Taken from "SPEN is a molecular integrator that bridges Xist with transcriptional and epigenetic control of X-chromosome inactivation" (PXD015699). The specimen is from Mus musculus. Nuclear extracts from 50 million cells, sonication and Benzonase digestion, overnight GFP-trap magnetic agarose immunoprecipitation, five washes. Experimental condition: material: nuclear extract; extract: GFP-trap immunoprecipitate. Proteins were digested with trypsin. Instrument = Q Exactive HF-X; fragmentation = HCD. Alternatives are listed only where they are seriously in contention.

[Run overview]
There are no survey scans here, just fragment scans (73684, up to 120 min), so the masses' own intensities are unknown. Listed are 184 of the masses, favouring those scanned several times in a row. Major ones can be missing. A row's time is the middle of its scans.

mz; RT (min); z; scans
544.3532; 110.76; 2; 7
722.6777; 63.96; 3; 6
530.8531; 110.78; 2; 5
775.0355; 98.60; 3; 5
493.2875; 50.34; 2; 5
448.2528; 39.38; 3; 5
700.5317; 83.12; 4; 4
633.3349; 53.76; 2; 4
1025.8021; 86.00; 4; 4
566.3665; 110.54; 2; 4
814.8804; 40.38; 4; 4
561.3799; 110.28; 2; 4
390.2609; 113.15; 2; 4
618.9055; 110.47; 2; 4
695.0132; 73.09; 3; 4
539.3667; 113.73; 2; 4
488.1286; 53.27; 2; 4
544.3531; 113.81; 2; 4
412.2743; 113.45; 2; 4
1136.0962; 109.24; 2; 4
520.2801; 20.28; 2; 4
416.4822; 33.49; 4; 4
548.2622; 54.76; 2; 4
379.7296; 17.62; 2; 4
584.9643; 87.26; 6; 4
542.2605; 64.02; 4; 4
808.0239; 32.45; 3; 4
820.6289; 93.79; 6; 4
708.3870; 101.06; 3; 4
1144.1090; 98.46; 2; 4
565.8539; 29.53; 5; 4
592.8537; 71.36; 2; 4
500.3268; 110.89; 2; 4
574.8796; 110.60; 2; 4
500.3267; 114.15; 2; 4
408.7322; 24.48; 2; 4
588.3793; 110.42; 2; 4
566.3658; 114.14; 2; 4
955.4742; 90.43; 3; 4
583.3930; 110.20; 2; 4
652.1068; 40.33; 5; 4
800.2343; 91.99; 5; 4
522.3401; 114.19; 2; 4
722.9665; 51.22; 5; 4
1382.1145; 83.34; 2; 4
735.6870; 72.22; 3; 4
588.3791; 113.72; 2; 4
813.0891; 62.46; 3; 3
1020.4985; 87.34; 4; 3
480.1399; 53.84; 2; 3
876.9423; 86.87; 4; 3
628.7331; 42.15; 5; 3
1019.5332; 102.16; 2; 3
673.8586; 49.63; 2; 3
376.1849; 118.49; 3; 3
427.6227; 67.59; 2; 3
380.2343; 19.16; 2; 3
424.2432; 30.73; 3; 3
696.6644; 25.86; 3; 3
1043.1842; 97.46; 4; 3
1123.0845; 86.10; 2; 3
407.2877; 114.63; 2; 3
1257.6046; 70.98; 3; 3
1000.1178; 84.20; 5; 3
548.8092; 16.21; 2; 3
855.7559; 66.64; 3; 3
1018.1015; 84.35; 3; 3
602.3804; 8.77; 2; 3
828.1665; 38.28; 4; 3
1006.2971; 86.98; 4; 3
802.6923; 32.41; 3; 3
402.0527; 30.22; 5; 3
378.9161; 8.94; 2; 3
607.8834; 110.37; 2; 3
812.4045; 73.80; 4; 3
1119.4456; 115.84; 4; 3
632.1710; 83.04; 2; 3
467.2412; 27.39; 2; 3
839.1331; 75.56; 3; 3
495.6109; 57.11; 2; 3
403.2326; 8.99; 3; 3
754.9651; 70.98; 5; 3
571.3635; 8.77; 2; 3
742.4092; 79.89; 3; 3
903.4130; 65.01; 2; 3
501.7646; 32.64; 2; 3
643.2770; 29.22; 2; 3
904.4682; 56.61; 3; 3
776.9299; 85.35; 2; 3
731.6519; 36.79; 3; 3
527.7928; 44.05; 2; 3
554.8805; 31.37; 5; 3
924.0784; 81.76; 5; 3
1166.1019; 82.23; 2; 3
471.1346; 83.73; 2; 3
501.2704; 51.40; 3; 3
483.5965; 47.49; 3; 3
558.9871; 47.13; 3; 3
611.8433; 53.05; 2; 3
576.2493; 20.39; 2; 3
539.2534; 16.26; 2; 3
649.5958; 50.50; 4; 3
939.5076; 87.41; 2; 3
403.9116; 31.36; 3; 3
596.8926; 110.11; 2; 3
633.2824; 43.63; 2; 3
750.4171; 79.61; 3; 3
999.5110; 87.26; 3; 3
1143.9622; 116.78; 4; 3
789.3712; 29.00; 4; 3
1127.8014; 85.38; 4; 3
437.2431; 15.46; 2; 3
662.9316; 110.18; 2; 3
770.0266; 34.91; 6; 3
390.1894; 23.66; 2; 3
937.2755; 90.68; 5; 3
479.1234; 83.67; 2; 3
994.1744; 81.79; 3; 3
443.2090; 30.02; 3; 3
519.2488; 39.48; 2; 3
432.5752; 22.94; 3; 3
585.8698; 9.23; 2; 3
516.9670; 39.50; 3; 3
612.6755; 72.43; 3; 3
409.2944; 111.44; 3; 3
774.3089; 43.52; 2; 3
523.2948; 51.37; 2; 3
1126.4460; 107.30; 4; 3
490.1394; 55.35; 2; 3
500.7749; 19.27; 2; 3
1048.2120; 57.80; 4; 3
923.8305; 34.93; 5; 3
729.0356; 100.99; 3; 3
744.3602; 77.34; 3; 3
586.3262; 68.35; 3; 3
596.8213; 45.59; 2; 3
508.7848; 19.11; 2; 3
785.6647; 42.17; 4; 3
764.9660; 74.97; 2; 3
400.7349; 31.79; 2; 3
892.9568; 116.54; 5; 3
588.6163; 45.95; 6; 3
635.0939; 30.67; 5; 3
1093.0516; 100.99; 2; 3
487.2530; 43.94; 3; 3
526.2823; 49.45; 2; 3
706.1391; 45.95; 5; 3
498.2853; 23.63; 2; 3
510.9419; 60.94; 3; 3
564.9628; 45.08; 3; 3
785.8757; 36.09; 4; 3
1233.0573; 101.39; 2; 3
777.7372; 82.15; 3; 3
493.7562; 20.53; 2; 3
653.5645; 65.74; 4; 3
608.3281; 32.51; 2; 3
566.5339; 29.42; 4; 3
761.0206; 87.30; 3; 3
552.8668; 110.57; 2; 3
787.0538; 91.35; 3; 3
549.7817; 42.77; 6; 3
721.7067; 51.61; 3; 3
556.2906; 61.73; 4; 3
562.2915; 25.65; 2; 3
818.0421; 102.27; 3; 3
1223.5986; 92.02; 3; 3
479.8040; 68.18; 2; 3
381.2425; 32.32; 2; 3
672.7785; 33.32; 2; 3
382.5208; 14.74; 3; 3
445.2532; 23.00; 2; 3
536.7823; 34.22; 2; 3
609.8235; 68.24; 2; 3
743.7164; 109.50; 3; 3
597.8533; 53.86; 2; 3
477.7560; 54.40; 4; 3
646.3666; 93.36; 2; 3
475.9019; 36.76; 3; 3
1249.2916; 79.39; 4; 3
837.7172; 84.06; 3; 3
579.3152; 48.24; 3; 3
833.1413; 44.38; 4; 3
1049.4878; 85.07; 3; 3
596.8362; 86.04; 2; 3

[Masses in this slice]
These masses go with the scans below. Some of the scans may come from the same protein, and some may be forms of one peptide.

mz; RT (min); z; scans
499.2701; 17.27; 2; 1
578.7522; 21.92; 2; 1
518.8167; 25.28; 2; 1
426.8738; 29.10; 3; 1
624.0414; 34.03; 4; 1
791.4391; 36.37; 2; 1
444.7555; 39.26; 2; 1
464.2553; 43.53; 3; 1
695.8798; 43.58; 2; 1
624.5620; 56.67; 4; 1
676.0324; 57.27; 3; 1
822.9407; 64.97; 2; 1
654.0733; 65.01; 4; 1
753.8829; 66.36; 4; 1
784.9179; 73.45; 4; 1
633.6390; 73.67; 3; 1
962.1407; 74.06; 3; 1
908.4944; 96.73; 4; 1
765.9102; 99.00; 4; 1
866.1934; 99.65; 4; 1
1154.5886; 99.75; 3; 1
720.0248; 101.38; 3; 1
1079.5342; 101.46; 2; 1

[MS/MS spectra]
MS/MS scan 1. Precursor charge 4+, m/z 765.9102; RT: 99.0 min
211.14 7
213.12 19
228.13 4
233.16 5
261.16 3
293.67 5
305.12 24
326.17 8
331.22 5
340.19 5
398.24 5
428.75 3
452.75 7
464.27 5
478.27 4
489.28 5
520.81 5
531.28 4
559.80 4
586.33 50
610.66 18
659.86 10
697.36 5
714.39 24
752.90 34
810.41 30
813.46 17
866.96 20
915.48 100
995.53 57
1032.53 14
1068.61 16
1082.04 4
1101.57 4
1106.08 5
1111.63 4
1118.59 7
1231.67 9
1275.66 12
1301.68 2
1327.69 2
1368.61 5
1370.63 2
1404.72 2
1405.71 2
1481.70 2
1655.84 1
Putative peptide: IPTAKPELFAYPLDWSIVDSILMERR 99%
Peak labels: 331.22 [y(2) +RR], 452.75 [y(7)²⁺], 1118.59 [y(9) +VD], 559.80 [y(9)²⁺], 659.86 [y(11)²⁺ +SI], 752.90 [y(12)²⁺ +W], 810.41 [y(13)²⁺ +D], 866.96 [y(14)²⁺ +L], 610.66 [y(15)³⁺ +P], 1032.53 [y(17)²⁺ +AY], 1275.66 [y(21)²⁺], 211.14 [b(2) +IP], 1068.61 [b(10)], 1231.67 [b(11) +Y], 915.48 [b(16)²⁺], 1101.57 [y(9)-NH3], 1301.68 [y(11)-NH3], 233.16 [int LF-CO], 261.16 [int LF], 326.17 [int PLD], 340.19 [int PEL], 398.24 [int PTAK]

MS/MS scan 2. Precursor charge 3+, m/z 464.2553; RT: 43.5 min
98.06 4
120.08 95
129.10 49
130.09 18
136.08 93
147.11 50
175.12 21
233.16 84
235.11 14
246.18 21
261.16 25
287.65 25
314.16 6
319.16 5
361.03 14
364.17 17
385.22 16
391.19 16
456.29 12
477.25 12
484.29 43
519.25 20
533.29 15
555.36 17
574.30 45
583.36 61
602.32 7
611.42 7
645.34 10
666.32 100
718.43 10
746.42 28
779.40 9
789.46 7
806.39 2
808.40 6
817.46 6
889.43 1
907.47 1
Putative peptide: REVVVYAPLCNK 99%
Peak labels: 147.11 [y(1) +K], 261.16 [y(2) +N], 364.17 [y(3) +C], 477.25 [y(4) +L], 574.30 [y(5) +P], 287.65 [y(5)²⁺], 645.34 [y(6) +A], 808.40 [y(7) +Y], 907.47 [y(8) +V], 385.22 [b(3) +REV], 484.29 [b(4) +V], 583.36 [b(5) +V], 746.42 [b(6) +Y], 817.46 [b(7) +A], 129.10 [y(1)-H2O], 130.09 [y(1)-NH3], 456.29 [a(4)], 555.36 [a(5)], 718.43 [a(6)], 789.46 [a(7)], 235.11 [int YA], 314.16 [int PLC], 136.08 [imm Y]

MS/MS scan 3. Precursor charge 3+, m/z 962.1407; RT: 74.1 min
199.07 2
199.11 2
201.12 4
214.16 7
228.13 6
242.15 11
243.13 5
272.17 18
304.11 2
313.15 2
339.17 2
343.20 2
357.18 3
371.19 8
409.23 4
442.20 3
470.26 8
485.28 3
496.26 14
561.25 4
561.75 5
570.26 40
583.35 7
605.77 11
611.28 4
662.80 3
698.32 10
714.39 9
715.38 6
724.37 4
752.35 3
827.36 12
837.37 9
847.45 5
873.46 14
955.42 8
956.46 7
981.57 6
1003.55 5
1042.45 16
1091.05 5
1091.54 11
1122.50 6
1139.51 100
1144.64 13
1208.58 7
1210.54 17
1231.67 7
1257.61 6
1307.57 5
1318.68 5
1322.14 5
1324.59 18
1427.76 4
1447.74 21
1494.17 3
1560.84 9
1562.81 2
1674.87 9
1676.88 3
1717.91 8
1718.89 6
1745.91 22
Putative peptide: GAIEVLIREYSSELNAPSQESDSHPR 99%
Peak labels: 272.17 [y(2) +PR], 409.23 [y(3) +H], 496.26 [y(4) +S], 611.28 [y(5) +D], 698.32 [y(6) +S], 827.36 [y(7) +E], 955.42 [y(8) +Q], 1042.45 [y(9) +S], 1139.51 [y(10) +P], 570.26 [y(10)²⁺], 1210.54 [y(11) +A], 605.77 [y(11)²⁺], 1324.59 [y(12) +N], 662.80 [y(12)²⁺], 1257.61 [y(22)²⁺], 1322.14 [y(23)²⁺ +E], 242.15 [b(3) +GAI], 371.19 [b(4) +E], 470.26 [b(5) +V], 583.35 [b(6) +L], 981.57 [b(9) +IRE], 1144.64 [b(10) +Y], 1231.67 [b(11) +S], 1447.74 [b(13) +SE], 724.37 [b(13)²⁺], 1560.84 [b(14) +L], 1674.87 [b(15) +N], 1745.91 [b(16) +A], 873.46 [b(16)²⁺], 561.25 [y(10)-H2O²⁺], 561.75 [y(10)-NH3²⁺], 1307.57 [y(12)-NH3], 214.16 [a(3)], 343.20 [a(4)], 1717.91 [a(16)], 956.46 [precursor-NH3³⁺], 228.13 [int LN], 243.13 [int IE], 304.11 [int SSE], 313.15 [int PSQ], 339.17 [int ELN-H2O], 357.18 [int ELN], 442.20 [int PSQE]

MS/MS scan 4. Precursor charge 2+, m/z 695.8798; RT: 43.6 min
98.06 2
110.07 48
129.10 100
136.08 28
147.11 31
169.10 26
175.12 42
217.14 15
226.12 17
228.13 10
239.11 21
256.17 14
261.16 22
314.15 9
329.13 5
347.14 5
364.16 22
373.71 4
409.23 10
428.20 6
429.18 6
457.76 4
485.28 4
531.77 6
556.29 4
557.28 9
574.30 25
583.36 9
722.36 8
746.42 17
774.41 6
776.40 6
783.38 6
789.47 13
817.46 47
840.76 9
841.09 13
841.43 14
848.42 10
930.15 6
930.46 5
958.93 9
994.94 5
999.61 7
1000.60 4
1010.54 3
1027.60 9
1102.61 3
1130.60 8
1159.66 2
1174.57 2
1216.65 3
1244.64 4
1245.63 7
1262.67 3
Same neutral mass as scan 2, in a different charge state and at about the same time. The peaks in common include scan 2's b(5), b(6), b(7), y(1), y(2), y(3) and y(5).
Putative peptide: REVVVYAPLCNK 99%
Peak labels: 147.11 [y(1) +K], 261.16 [y(2) +N], 364.16 [y(3) +C], 574.30 [y(5) +PL], 583.36 [b(5)], 746.42 [b(6) +Y], 373.71 [b(6)²⁺], 817.46 [b(7) +A], 409.23 [b(7)²⁺], 457.76 [b(8)²⁺ +P], 1027.60 [b(9) +L], 1130.60 [b(10) +C], 1244.64 [b(11) +N], 129.10 [y(1)-H2O], 347.14 [y(3)-NH3], 557.28 [y(5)-NH3], 1216.65 [y(11)-H2O], 789.47 [a(7)], 1102.61 [a(10)], 314.15 [int PLC], 428.20 [int PLCN], 136.08 [imm Y], 1245.63 [b(11) iso1]

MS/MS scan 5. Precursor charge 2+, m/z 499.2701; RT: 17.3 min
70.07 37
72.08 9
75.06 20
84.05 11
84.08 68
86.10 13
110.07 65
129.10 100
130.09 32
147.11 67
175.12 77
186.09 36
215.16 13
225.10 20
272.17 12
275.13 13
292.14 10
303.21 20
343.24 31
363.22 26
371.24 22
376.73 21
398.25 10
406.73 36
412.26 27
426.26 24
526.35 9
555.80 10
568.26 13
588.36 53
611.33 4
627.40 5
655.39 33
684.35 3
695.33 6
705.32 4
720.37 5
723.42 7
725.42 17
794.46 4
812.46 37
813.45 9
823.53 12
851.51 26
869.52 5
Putative peptide: GQSHWVKR 99%
Peak labels: 175.12 [y(1) +R], 303.21 [y(2) +K], 588.36 [y(4) +WV], 725.42 [y(5) +H], 363.22 [y(5)²⁺], 812.46 [y(6) +S], 406.73 [y(6)²⁺], 186.09 [b(2) +GQ], 695.33 [b(6)], 72.08 [imm V], 84.05 [imm Q-NH3], 84.08 [imm K-NH3], 110.07 [imm H]
Probable second peptide in the scan: RQIKEPVK [z=2] - 147.11 [y(1)], 343.24 [y(3)], 398.25 [b(3)], 526.35 [b(4)], 655.39 [b(5)], 851.51 [b(7)]

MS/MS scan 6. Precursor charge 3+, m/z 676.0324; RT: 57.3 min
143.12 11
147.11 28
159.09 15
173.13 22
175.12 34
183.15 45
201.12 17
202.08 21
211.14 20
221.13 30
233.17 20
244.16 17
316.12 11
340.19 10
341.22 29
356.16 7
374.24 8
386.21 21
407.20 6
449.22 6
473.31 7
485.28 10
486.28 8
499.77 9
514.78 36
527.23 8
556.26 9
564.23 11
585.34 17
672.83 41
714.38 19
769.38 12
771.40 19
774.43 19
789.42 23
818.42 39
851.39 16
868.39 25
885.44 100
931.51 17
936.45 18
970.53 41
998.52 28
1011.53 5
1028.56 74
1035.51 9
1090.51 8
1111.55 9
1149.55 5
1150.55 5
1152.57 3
Putative peptide: ERTVVEGNIPIESEVNLK 99%
Peak labels: 147.11 [y(1) +K], 374.24 [y(3) +NL], 473.31 [y(4) +V], 818.42 [y(7) +ESE], 931.51 [y(8) +I], 1028.56 [y(9) +P], 514.78 [y(9)²⁺], 585.34 [b(5)], 714.38 [b(6) +E], 771.40 [b(7) +G], 885.44 [b(8) +N], 998.52 [b(9) +I], 499.77 [b(9)²⁺], 1011.53 [y(9)-NH3], 970.53 [a(9)], 173.13 [int TV-CO], 183.15 [int IP-CO], 201.12 [int TV], 211.14 [int IP], 340.19 [int PIE], 556.26 [int PIESE]

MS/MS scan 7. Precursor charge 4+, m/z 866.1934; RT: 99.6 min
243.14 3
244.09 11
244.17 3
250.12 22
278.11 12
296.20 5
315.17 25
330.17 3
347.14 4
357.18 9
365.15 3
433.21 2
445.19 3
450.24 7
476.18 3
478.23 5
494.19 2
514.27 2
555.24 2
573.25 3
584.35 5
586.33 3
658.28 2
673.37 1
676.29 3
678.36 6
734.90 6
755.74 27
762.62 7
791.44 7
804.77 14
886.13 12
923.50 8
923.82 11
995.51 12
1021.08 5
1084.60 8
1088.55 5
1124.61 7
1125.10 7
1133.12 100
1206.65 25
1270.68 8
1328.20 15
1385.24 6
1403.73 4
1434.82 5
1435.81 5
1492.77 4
Putative peptide: SINYSELDQFPSELEKLISQIQPEVNRER 99%
Peak labels: 673.37 [y(5)], 450.24 [y(7)²⁺ +PE], 514.27 [y(8)²⁺ +Q], 678.36 [y(11)²⁺ +SQI], 734.90 [y(12)²⁺ +I], 791.44 [y(13)²⁺ +L], 1084.60 [y(18)²⁺], 1133.12 [y(19)²⁺ +P], 755.74 [y(19)³⁺], 1206.65 [y(20)²⁺ +F], 804.77 [y(20)³⁺], 1270.68 [y(21)²⁺ +Q], 1328.20 [y(22)²⁺ +D], 923.50 [y(23)³⁺ +L], 1492.77 [y(25)²⁺ +SE], 995.51 [y(25)³⁺], 315.17 [b(3) +SIN], 478.23 [b(4) +Y], 1124.61 [y(19)-NH3²⁺], 676.29 [b(6)-H2O], 1088.55 [b(19)-H2O²⁺], 243.14 [int EL], 244.09 [int DQ], 250.12 [int NY-CO], 278.11 [int NY], 330.17 [int SEL], 347.14 [int NYS-H2O], 357.18 [int LDQ], 365.15 [int NYS], 445.19 [int SELD], 494.19 [int NYSE]

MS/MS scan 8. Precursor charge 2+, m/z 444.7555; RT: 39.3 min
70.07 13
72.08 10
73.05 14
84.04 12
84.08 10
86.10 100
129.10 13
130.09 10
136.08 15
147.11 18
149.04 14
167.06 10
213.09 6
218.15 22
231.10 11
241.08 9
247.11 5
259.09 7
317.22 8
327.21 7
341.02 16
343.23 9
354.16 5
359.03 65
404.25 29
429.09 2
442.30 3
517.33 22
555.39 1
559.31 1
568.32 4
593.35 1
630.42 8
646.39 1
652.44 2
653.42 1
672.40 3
Putative peptide: EEILSVAK 99%
Peak labels: 147.11 [y(1) +K], 218.15 [y(2) +A], 317.22 [y(3) +V], 404.25 [y(4) +S], 517.33 [y(5) +L], 630.42 [y(6) +I], 259.09 [b(2) +EE], 129.10 [y(1)-H2O], 130.09 [y(1)-NH3], 241.08 [b(2)-H2O], 354.16 [b(3)-H2O], 231.10 [a(2)], 72.08 [imm V], 84.04 [imm E-H2O], 84.08 [imm K-NH3], 86.10 [imm L/I]

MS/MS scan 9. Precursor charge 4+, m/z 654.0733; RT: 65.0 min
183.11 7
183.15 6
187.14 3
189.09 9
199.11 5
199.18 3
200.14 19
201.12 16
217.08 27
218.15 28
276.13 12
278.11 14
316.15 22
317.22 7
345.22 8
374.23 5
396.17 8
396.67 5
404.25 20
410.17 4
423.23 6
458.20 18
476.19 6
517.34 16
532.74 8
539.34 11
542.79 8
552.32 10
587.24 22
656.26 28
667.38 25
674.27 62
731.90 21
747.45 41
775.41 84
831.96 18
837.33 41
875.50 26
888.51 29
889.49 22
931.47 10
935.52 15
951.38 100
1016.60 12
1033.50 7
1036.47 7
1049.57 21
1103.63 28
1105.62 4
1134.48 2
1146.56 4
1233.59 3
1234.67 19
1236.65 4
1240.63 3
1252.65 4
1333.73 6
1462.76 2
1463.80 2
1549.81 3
Relative to scan 8, this peptide measures about 1724.77 Da heavier. Recurring here: scan 8's y(2), y(3), y(4) and y(5).
Putative peptide: GREDESYNISEVMSKEEILSVAK 99%
Peak labels: 218.15 [y(2) +AK], 317.22 [y(3) +V], 404.25 [y(4) +S], 517.34 [y(5) +L], 888.51 [y(8) +EEI], 1016.60 [y(9) +K], 1103.63 [y(10) +S], 552.32 [y(10)²⁺], 1234.67 [y(11) +M], 1333.73 [y(12) +V], 667.38 [y(12)²⁺], 1462.76 [y(13) +E], 731.90 [y(13)²⁺], 1549.81 [y(14) +S], 775.41 [y(14)²⁺], 831.96 [y(15)²⁺ +I], 458.20 [b(4)], 587.24 [b(5) +E], 674.27 [b(6) +S], 837.33 [b(7) +Y], 951.38 [b(8) +N], 476.19 [b(8)²⁺], 532.74 [b(9)²⁺ +I], 200.14 [y(2)-H2O], 201.12 [y(2)-NH3], 656.26 [b(6)-H2O], 410.17 [b(7)-H2O²⁺], 1134.48 [b(10)-NH3], 189.09 [int ES-CO], 217.08 [int ES], 278.11 [int YN], 316.15 [int SEV]

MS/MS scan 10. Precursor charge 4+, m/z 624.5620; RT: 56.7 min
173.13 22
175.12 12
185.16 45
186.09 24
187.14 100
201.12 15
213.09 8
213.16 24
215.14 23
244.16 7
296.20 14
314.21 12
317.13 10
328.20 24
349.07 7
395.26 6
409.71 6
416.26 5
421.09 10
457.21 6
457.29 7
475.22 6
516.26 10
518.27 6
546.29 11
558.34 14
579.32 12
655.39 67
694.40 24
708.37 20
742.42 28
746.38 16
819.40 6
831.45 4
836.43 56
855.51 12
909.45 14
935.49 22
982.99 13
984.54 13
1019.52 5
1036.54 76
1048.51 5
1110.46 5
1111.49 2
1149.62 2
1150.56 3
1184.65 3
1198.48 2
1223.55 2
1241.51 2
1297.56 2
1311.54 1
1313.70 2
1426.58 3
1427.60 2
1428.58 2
Putative peptide: TIANMFGSCEKETVELSPTGRPK 99%
Peak labels: 244.16 [y(2) +PK], 457.29 [y(4) +GR], 558.34 [y(5) +T], 655.39 [y(6) +P], 328.20 [y(6)²⁺], 742.42 [y(7) +S], 855.51 [y(8) +L], 984.54 [y(9) +E], 1313.70 [y(12) +ETV], 909.45 [y(17)²⁺], 982.99 [y(18)²⁺ +F], 1048.51 [y(19)²⁺ +M], 215.14 [b(2) +TI], 187.14 [a(2)], 317.13 [int ANM]
Probable second peptide in the scan: VITVQEYLQR [z=2] - 175.12 [y(1)], 213.16 [b(2)], 314.21 [b(3)], 416.26 [y(3)], 579.32 [y(4)], 708.37 [y(5)], 836.43 [y(6)], 935.49 [y(7)], 1036.54 [y(8)], 1149.62 [y(9)]

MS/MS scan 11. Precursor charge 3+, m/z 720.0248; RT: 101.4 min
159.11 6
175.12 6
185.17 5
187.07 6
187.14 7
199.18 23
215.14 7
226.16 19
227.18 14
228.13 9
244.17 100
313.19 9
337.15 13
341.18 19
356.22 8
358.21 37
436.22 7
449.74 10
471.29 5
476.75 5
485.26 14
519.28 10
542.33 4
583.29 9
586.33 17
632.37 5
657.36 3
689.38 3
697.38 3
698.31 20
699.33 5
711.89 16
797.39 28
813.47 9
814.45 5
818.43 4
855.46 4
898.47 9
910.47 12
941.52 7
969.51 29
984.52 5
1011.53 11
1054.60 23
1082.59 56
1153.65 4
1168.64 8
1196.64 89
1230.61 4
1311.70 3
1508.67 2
Putative peptide: IIEYIGEEEATLVDFVCSK 99%
Peak labels: 337.15 [y(3) +CSK], 436.22 [y(4) +V], 583.29 [y(5) +F], 698.31 [y(6) +D], 797.39 [y(7) +V], 910.47 [y(8) +L], 1011.53 [y(9) +T], 227.18 [b(2) +II], 356.22 [b(3) +E], 519.28 [b(4) +Y], 632.37 [b(5) +I], 818.43 [b(7) +GE], 199.18 [a(2)]

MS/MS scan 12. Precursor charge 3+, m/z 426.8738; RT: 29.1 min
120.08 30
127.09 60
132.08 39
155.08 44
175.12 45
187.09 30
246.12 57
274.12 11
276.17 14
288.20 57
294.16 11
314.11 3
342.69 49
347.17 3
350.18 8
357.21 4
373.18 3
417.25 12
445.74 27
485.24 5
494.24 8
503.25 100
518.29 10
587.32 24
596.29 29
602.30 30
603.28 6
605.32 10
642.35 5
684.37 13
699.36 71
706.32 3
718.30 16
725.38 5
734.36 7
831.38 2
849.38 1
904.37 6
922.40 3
Putative peptide: SWDRESTEIR 99%
Peak labels: 175.12 [y(1) +R], 288.20 [y(2) +I], 417.25 [y(3) +E], 518.29 [y(4) +T], 605.32 [y(5) +S], 445.74 [y(7)²⁺ +RE], 503.25 [y(8)²⁺ +D], 596.29 [y(9)²⁺ +W], 274.12 [b(2) +SW], 587.32 [y(5)-H2O], 294.16 [y(5)-H2O²⁺], 494.24 [y(8)-H2O²⁺], 246.12 [a(2)], 373.18 [int RES]

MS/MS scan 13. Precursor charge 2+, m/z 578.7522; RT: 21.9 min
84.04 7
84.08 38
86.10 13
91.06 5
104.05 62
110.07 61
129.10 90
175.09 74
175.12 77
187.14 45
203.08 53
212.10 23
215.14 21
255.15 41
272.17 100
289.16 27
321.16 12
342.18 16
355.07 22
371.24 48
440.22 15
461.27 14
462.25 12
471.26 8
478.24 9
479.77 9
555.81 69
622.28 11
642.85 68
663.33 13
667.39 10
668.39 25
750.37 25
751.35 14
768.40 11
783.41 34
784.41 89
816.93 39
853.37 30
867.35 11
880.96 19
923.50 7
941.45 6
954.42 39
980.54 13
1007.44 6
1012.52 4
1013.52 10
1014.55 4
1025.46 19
Putative peptide: MATCSSDQSVK 99%
Peak labels: 461.27 [y(4)], 663.33 [y(6) +SD], 750.37 [y(7) +S], 853.37 [y(8) +C], 954.42 [y(9) +T], 1025.46 [y(10) +A], 203.08 [b(2) +MA], 129.10 [y(1)-H2O], 1007.44 [y(10)-H2O], 175.09 [a(2)], 84.04 [imm Q-NH3], 84.08 [imm K-NH3], 104.05 [imm M]

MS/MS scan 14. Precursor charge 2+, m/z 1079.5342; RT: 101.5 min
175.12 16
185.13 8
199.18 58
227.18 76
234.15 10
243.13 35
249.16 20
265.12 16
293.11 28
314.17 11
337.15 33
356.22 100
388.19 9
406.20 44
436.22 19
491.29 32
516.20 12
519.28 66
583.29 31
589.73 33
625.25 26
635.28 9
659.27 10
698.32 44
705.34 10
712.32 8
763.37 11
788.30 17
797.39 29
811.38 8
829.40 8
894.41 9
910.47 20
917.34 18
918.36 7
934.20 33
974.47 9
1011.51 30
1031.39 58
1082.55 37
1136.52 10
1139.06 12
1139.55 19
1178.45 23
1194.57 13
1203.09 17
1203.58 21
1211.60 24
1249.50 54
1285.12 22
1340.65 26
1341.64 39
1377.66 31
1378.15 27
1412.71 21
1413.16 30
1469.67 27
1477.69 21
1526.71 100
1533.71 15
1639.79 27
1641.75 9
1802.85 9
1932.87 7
The same neutral mass as scan 11, in a different charge state and at about the same time. The peaks in common include that scan's b(4), y(3), y(4), y(5), y(6), y(7), y(8) and y(9).
Putative peptide: IIEYIGEEEATLVDFVCSK 99%
Peak labels: 234.15 [y(2) +SK], 337.15 [y(3) +C], 436.22 [y(4) +V], 583.29 [y(5) +F], 698.32 [y(6) +D], 797.39 [y(7) +V], 910.47 [y(8) +L], 1011.51 [y(9) +T], 1082.55 [y(10) +A], 1211.60 [y(11) +E], 1340.65 [y(12) +E], 1526.71 [y(14) +GE], 1639.79 [y(15) +I], 1802.85 [y(16) +Y], 227.18 [b(2) +II], 356.22 [b(3) +E], 519.28 [b(4) +Y], 1194.57 [y(11)-NH3], 199.18 [a(2)], 491.29 [a(4)], 243.13 [int IE], 265.12 [int EY-CO], 293.11 [int EY], 388.19 [int IEY-H2O], 406.20 [int IEY]

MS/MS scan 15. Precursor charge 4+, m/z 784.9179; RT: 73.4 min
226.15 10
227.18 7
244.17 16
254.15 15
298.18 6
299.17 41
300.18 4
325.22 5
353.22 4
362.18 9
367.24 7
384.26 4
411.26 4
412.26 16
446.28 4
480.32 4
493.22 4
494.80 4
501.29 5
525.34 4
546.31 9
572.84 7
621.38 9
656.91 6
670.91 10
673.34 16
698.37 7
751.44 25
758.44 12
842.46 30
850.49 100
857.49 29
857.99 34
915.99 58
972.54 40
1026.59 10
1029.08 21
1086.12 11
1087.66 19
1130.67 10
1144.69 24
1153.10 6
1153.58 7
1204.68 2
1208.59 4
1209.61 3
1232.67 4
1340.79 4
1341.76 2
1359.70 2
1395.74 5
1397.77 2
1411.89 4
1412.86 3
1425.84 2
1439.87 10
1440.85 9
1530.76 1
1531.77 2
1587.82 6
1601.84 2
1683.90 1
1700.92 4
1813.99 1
Putative peptide: not identified

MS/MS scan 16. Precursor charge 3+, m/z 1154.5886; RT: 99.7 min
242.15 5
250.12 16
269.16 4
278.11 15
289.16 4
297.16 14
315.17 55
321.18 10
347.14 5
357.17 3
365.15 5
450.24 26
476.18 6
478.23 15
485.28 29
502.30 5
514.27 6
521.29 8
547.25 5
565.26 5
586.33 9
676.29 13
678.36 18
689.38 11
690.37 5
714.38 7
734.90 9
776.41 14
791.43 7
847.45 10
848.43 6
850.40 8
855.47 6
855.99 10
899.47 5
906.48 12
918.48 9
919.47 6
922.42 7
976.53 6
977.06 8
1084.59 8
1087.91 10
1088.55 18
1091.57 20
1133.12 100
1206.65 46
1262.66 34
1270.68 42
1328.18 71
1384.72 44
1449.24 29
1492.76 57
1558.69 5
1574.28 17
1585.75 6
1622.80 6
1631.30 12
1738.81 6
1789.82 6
Same neutral mass as scan 7, at another charge and at about the same time. Recurring here: scan 7's y(12)²⁺, y(13)²⁺, y(18)²⁺, y(19)²⁺, y(20)²⁺, y(21)²⁺, y(22)²⁺ and y(25)²⁺.
Putative peptide: SINYSELDQFPSELEKLISQIQPEVNRER 99%
Peak labels: 899.47 [y(7)], 450.24 [y(7)²⁺], 514.27 [y(8)²⁺ +Q], 678.36 [y(11)²⁺ +SQI], 734.90 [y(12)²⁺ +I], 791.43 [y(13)²⁺ +L], 855.47 [y(14)²⁺ +K], 976.53 [y(16)²⁺ +LE], 1084.59 [y(18)²⁺ +SE], 1133.12 [y(19)²⁺ +P], 1206.65 [y(20)²⁺ +F], 1270.68 [y(21)²⁺ +Q], 1328.18 [y(22)²⁺ +D], 1384.72 [y(23)²⁺ +L], 1449.24 [y(24)²⁺ +E], 1492.76 [y(25)²⁺ +S], 1574.28 [y(26)²⁺ +Y], 1631.30 [y(27)²⁺ +N], 315.17 [b(3) +SIN], 478.23 [b(4) +Y], 565.26 [b(5) +S], 922.42 [b(8) +ELD], 1622.80 [y(27)-NH3²⁺], 297.16 [b(3)-H2O], 547.25 [b(5)-H2O], 676.29 [b(6)-H2O], 1088.55 [b(19)-H2O²⁺], 242.15 [int QI], 250.12 [int NY-CO], 278.11 [int NY], 347.14 [int NYS-H2O], 357.17 [int LDQ], 365.15 [int NYS]

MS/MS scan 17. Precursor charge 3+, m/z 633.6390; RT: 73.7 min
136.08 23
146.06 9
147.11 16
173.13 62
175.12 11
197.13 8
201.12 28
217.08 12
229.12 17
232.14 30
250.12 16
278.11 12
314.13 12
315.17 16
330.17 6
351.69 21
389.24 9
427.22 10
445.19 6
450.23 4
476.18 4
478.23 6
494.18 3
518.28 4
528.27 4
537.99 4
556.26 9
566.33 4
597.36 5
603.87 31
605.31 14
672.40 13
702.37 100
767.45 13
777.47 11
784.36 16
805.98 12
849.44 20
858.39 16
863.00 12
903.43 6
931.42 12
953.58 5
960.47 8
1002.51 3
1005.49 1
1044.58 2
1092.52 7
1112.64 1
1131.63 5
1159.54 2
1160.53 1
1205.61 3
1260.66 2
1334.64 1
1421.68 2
Relative to scan 16, the neutral mass is about 1562.85 Da lighter. Shared peaks include scan 16's b(3) and b(4). Shifted by that mass, divided by the ion's charge: scan 16's y(19)²⁺ to 351.69 (y(6)²⁺ here).
Putative peptide: SINYSELDQFPSELEK 99%
Peak labels: 147.11 [y(1) +K], 389.24 [y(3) +LE], 518.28 [y(4) +E], 605.31 [y(5) +S], 702.37 [y(6) +P], 351.69 [y(6)²⁺], 849.44 [y(7) +F], 1092.52 [y(9) +DQ], 1205.61 [y(10) +L], 1334.64 [y(11) +E], 1421.68 [y(12) +S], 201.12 [b(2) +SI], 315.17 [b(3) +N], 478.23 [b(4) +Y], 960.47 [y(8)-NH3], 784.36 [y(13)-NH3²⁺], 173.13 [a(2)], 217.08 [int SE], 229.12 [int LD], 250.12 [int NY-CO], 278.11 [int NY], 314.13 [int PSE], 330.17 [int SEL], 445.19 [int SELD], 494.18 [int NYSE], 556.26 [int PSELE], 136.08 [imm Y]

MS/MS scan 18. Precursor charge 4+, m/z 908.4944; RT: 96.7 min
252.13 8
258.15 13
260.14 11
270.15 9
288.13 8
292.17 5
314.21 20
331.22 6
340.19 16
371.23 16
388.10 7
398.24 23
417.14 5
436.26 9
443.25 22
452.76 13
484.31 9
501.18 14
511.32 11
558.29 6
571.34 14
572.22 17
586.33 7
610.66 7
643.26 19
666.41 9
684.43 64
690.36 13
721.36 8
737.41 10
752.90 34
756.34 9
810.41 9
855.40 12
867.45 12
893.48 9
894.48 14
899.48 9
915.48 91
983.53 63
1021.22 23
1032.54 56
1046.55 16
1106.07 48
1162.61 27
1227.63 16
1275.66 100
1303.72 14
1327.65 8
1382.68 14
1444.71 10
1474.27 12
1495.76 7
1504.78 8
Compared with scan 1, the neutral mass is about 570.34 Da heavier. Shared peaks include that scan's y(2), y(7)²⁺, y(12)²⁺, y(13)²⁺, y(15)³⁺, y(17)²⁺ and y(21)²⁺.
Putative peptide: SLIEKIPTAKPELFAYPLDWSIVDSILMERR 90%
Peak labels: 331.22 [y(2) +RR], 452.76 [y(7)²⁺], 1504.78 [y(12)], 752.90 [y(12)²⁺], 810.41 [y(13)²⁺ +D], 915.48 [y(15)²⁺ +PL], 610.66 [y(15)³⁺], 1032.54 [y(17)²⁺ +AY], 1106.07 [y(18)²⁺ +F], 1162.61 [y(19)²⁺ +L], 1275.66 [y(21)²⁺ +PE], 1474.27 [y(25)²⁺], 314.21 [b(3) +SLI], 443.25 [b(4) +E], 571.34 [b(5) +K], 684.43 [b(6) +I], 666.41 [b(6)-H2O], 252.13 [int PTA-H2O], 258.15 [int EK], 270.15 [int PTA], 340.19 [int PEL], 371.23 [int IEK], 398.24 [int PTAK], 484.31 [int LIEK], 558.29 [int PELFA], 721.36 [int PELFAY]

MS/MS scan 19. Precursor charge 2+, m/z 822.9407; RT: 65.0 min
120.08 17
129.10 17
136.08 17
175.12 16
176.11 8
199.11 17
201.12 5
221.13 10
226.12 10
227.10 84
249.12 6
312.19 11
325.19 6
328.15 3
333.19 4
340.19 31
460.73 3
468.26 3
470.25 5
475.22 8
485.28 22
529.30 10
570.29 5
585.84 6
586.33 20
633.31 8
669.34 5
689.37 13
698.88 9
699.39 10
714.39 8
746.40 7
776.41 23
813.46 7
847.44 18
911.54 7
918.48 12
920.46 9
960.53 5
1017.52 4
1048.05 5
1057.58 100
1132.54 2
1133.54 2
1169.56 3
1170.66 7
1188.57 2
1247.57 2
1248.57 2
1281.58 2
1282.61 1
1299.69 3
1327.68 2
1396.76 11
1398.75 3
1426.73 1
Putative peptide: FTPEIPTLLYHGTR 95%
Peak labels: 175.12 [y(1) +R], 333.19 [y(3) +GT], 470.25 [y(4) +H], 633.31 [y(5) +Y], 746.40 [y(6) +L], 960.53 [y(8) +TL], 1057.58 [y(9) +P], 529.30 [y(9)²⁺], 1170.66 [y(10) +I], 585.84 [y(10)²⁺], 1299.69 [y(11) +E], 1396.76 [y(12) +P], 698.88 [y(12)²⁺], 249.12 [b(2) +FT], 475.22 [b(4) +PE], 570.29 [b(5)-H2O], 221.13 [a(2)], 312.19 [int IPT], 328.15 [int TPE], 340.19 [int PEI], 120.08 [imm F], 136.08 [imm Y], 699.39 [y(12)²⁺ iso1]

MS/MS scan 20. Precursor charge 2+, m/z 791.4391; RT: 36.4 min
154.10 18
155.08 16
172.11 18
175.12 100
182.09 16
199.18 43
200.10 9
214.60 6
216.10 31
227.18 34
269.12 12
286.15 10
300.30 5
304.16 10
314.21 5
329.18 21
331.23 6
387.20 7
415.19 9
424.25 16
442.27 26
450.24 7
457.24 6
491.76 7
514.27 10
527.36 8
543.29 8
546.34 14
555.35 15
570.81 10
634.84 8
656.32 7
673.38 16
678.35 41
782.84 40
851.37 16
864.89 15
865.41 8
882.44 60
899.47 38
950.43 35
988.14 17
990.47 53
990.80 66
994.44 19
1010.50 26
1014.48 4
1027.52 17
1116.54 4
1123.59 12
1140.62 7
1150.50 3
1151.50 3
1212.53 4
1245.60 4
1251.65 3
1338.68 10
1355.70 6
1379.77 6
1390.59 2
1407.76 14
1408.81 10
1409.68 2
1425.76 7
Relative to scan 16, the neutral mass is about 1879.88 Da lighter. Recurring here: that scan's y(7), y(7)²⁺, y(8)²⁺ and y(11)²⁺.
Putative peptide: LISQIQPEVNRER 99%
Peak labels: 175.12 [y(1) +R], 304.16 [y(2) +E], 673.38 [y(5) +VNR], 899.47 [y(7) +PE], 450.24 [y(7)²⁺], 1027.52 [y(8) +Q], 514.27 [y(8)²⁺], 1140.62 [y(9) +I], 570.81 [y(9)²⁺], 634.84 [y(10)²⁺ +Q], 1355.70 [y(11) +S], 678.35 [y(11)²⁺], 227.18 [b(2) +LI], 314.21 [b(3) +S], 442.27 [b(4) +Q], 555.35 [b(5) +I], 1407.76 [b(12)], 286.15 [y(2)-H2O], 882.44 [y(7)-NH3], 1010.50 [y(8)-NH3], 1123.59 [y(9)-NH3], 1251.65 [y(10)-NH3], 1338.68 [y(11)-NH3], 424.25 [b(4)-H2O], 199.18 [a(2)], 527.36 [a(5)], 1379.77 [a(12)], 216.10 [int SQ], 329.18 [int ISQ], 457.24 [int SQIQ]

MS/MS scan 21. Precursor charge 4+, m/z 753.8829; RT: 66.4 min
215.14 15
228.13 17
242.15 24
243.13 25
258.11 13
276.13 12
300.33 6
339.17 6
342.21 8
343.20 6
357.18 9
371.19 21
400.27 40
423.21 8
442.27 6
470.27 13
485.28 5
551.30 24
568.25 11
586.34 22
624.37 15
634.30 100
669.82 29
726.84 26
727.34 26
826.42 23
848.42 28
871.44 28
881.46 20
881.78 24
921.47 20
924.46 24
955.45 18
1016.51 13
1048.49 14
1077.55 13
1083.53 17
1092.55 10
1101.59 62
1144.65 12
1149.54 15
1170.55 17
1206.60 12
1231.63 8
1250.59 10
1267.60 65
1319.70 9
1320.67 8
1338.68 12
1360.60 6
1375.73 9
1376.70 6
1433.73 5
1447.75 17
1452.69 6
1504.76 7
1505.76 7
Against scan 3, the neutral mass is about 128.10 Da heavier. Shared peaks include scan 3's b(3), b(4), b(5), b(10) and b(13). Shifted by that mass: scan 3's y(2) to 400.27 (y(3) here), y(4) to 624.37 (y(5) here), y(6) to 826.42 (y(7) here), y(7) to 955.45 (y(8) here), y(8) to 1083.53 (y(9) here).
Putative peptide: GAIEVLIREYSSELNAPSQESDSHPRK 99%
Peak labels: 400.27 [y(3) +PRK], 624.37 [y(5) +SH], 826.42 [y(7) +SD], 955.45 [y(8) +E], 1083.53 [y(9) +Q], 1170.55 [y(10) +S], 1267.60 [y(11) +P], 634.30 [y(11)²⁺], 423.21 [y(11)³⁺], 669.82 [y(12)²⁺ +A], 1452.69 [y(13) +N], 726.84 [y(13)²⁺], 848.42 [y(22)³⁺], 881.46 [y(23)³⁺ +V], 924.46 [y(24)³⁺ +E], 242.15 [b(3) +GAI], 371.19 [b(4) +E], 470.27 [b(5) +V], 1144.65 [b(10)], 1447.75 [b(13) +SSE], 1433.73 [b(26)²⁺], 1250.59 [y(11)-NH3], 1206.60 [y(21)-H2O²⁺], 343.20 [a(4)], 442.27 [a(5)], 215.14 [int IE-CO], 228.13 [int LN], 243.13 [int IE], 258.11 [int QE], 339.17 [int ELN-H2O], 342.21 [int IEV], 357.18 [int ELN], 727.34 [y(13)²⁺ iso1]

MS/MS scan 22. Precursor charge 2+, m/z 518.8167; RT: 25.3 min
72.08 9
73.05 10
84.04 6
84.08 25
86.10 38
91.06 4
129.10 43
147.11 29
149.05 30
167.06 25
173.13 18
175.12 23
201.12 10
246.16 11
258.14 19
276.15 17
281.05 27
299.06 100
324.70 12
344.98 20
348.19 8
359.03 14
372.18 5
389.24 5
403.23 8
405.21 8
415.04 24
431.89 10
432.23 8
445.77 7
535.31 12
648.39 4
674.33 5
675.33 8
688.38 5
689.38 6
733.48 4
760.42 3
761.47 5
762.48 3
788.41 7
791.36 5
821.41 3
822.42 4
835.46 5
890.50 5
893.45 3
Putative peptide: RLQHLLEK 98%
Peak labels: 147.11 [y(1) +K], 276.15 [y(2) +E], 389.24 [y(3) +L], 535.31 [b(4)], 648.39 [b(5) +L], 324.70 [b(5)²⁺], 761.47 [b(6) +L], 445.77 [b(7)²⁺ +E], 129.10 [y(1)-H2O], 258.14 [y(2)-H2O], 733.48 [a(6)], 84.04 [imm E-H2O], 84.08 [imm K-NH3], 86.10 [imm L/I]

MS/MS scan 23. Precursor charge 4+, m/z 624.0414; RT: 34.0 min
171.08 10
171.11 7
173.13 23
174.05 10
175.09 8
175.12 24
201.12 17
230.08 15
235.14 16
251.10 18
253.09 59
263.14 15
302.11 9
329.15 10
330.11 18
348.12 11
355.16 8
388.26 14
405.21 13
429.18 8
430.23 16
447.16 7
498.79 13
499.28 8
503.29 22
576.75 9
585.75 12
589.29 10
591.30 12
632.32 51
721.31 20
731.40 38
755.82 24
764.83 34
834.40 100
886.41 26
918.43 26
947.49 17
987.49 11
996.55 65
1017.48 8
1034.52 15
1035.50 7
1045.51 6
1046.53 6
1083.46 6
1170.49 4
Putative peptide: KHKDNEDESSSTTSLCVEDIQK 90%
Peak labels: 388.26 [y(3) +IQK], 503.29 [y(4) +D], 632.32 [y(5) +E], 731.40 [y(6) +V], 834.40 [y(7) +C], 947.49 [y(8) +L], 1034.52 [y(9) +S], 1083.46 [b(9)], 1170.49 [b(10) +S], 585.75 [b(10)²⁺], 1017.48 [y(9)-NH3], 576.75 [b(10)-H2O²⁺], 721.31 [b(13)-H2O²⁺], 764.83 [b(14)-H2O²⁺], 447.16 [int CVED]

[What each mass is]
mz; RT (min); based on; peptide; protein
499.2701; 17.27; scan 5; GQSHWVKR; Seh1l
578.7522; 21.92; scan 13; MATCSSDQSVK; Seh1l
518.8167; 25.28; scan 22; RLQHLLEK; Hells
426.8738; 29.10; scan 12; SWDRESTEIR; Hells
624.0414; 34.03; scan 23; KHKDNEDESSSTTSLCVEDIQK; Hells
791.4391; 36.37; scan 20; LISQIQPEVNRER; Hells
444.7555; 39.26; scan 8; EEILSVAK; Hells
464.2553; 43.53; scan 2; REVVVYAPLCNK; Hells
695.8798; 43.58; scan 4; REVVVYAPLCNK; Hells
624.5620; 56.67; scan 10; TIANMFGSCEKETVELSPTGRPK; Hells
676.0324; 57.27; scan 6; ERTVVEGNIPIESEVNLK; Hells
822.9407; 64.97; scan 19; FTPEIPTLLYHGTR; Hells
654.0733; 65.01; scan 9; GREDESYNISEVMSKEEILSVAK; Hells
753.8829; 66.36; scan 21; GAIEVLIREYSSELNAPSQESDSHPRK; Rbm25
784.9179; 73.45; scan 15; unknown; -
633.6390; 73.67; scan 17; SINYSELDQFPSELEK; Hells
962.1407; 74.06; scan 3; GAIEVLIREYSSELNAPSQESDSHPR; Rbm25
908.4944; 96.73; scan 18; SLIEKIPTAKPELFAYPLDWSIVDSILMERR; Rbm25
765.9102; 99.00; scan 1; IPTAKPELFAYPLDWSIVDSILMERR; Rbm25
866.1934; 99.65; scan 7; SINYSELDQFPSELEKLISQIQPEVNRER; Hells
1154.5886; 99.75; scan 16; SINYSELDQFPSELEKLISQIQPEVNRER; Hells
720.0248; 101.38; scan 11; IIEYIGEEEATLVDFVCSK; Rbm25
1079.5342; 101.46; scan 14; IIEYIGEEEATLVDFVCSK; Rbm25

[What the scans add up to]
- Scans 1, 3, 11, 14, 18 and 21: 5 peptides of RNA-binding protein 25 (Rbm25, B2RY56). These scans cover residues 208-234, 735-765 and 774-792 of its 838 residues.
- Scans 2, 4, 6, 7, 8, 9, 10, 12, 16, 17, 19, 20, 22 and 23: 12 peptides of Lymphocyte-specific helicase (Hells, Q60848). These scans cover residues 39-48, 51-58, 114-158, 276-289, 447-458, 470-492 and 498-542 of its 821 residues.
- Scans 5 and 13: 2 peptides of Nucleoporin SEH1 (Seh1l, Q8R2U0). These scans cover residues 27-37 and 99-106 of its 360 residues.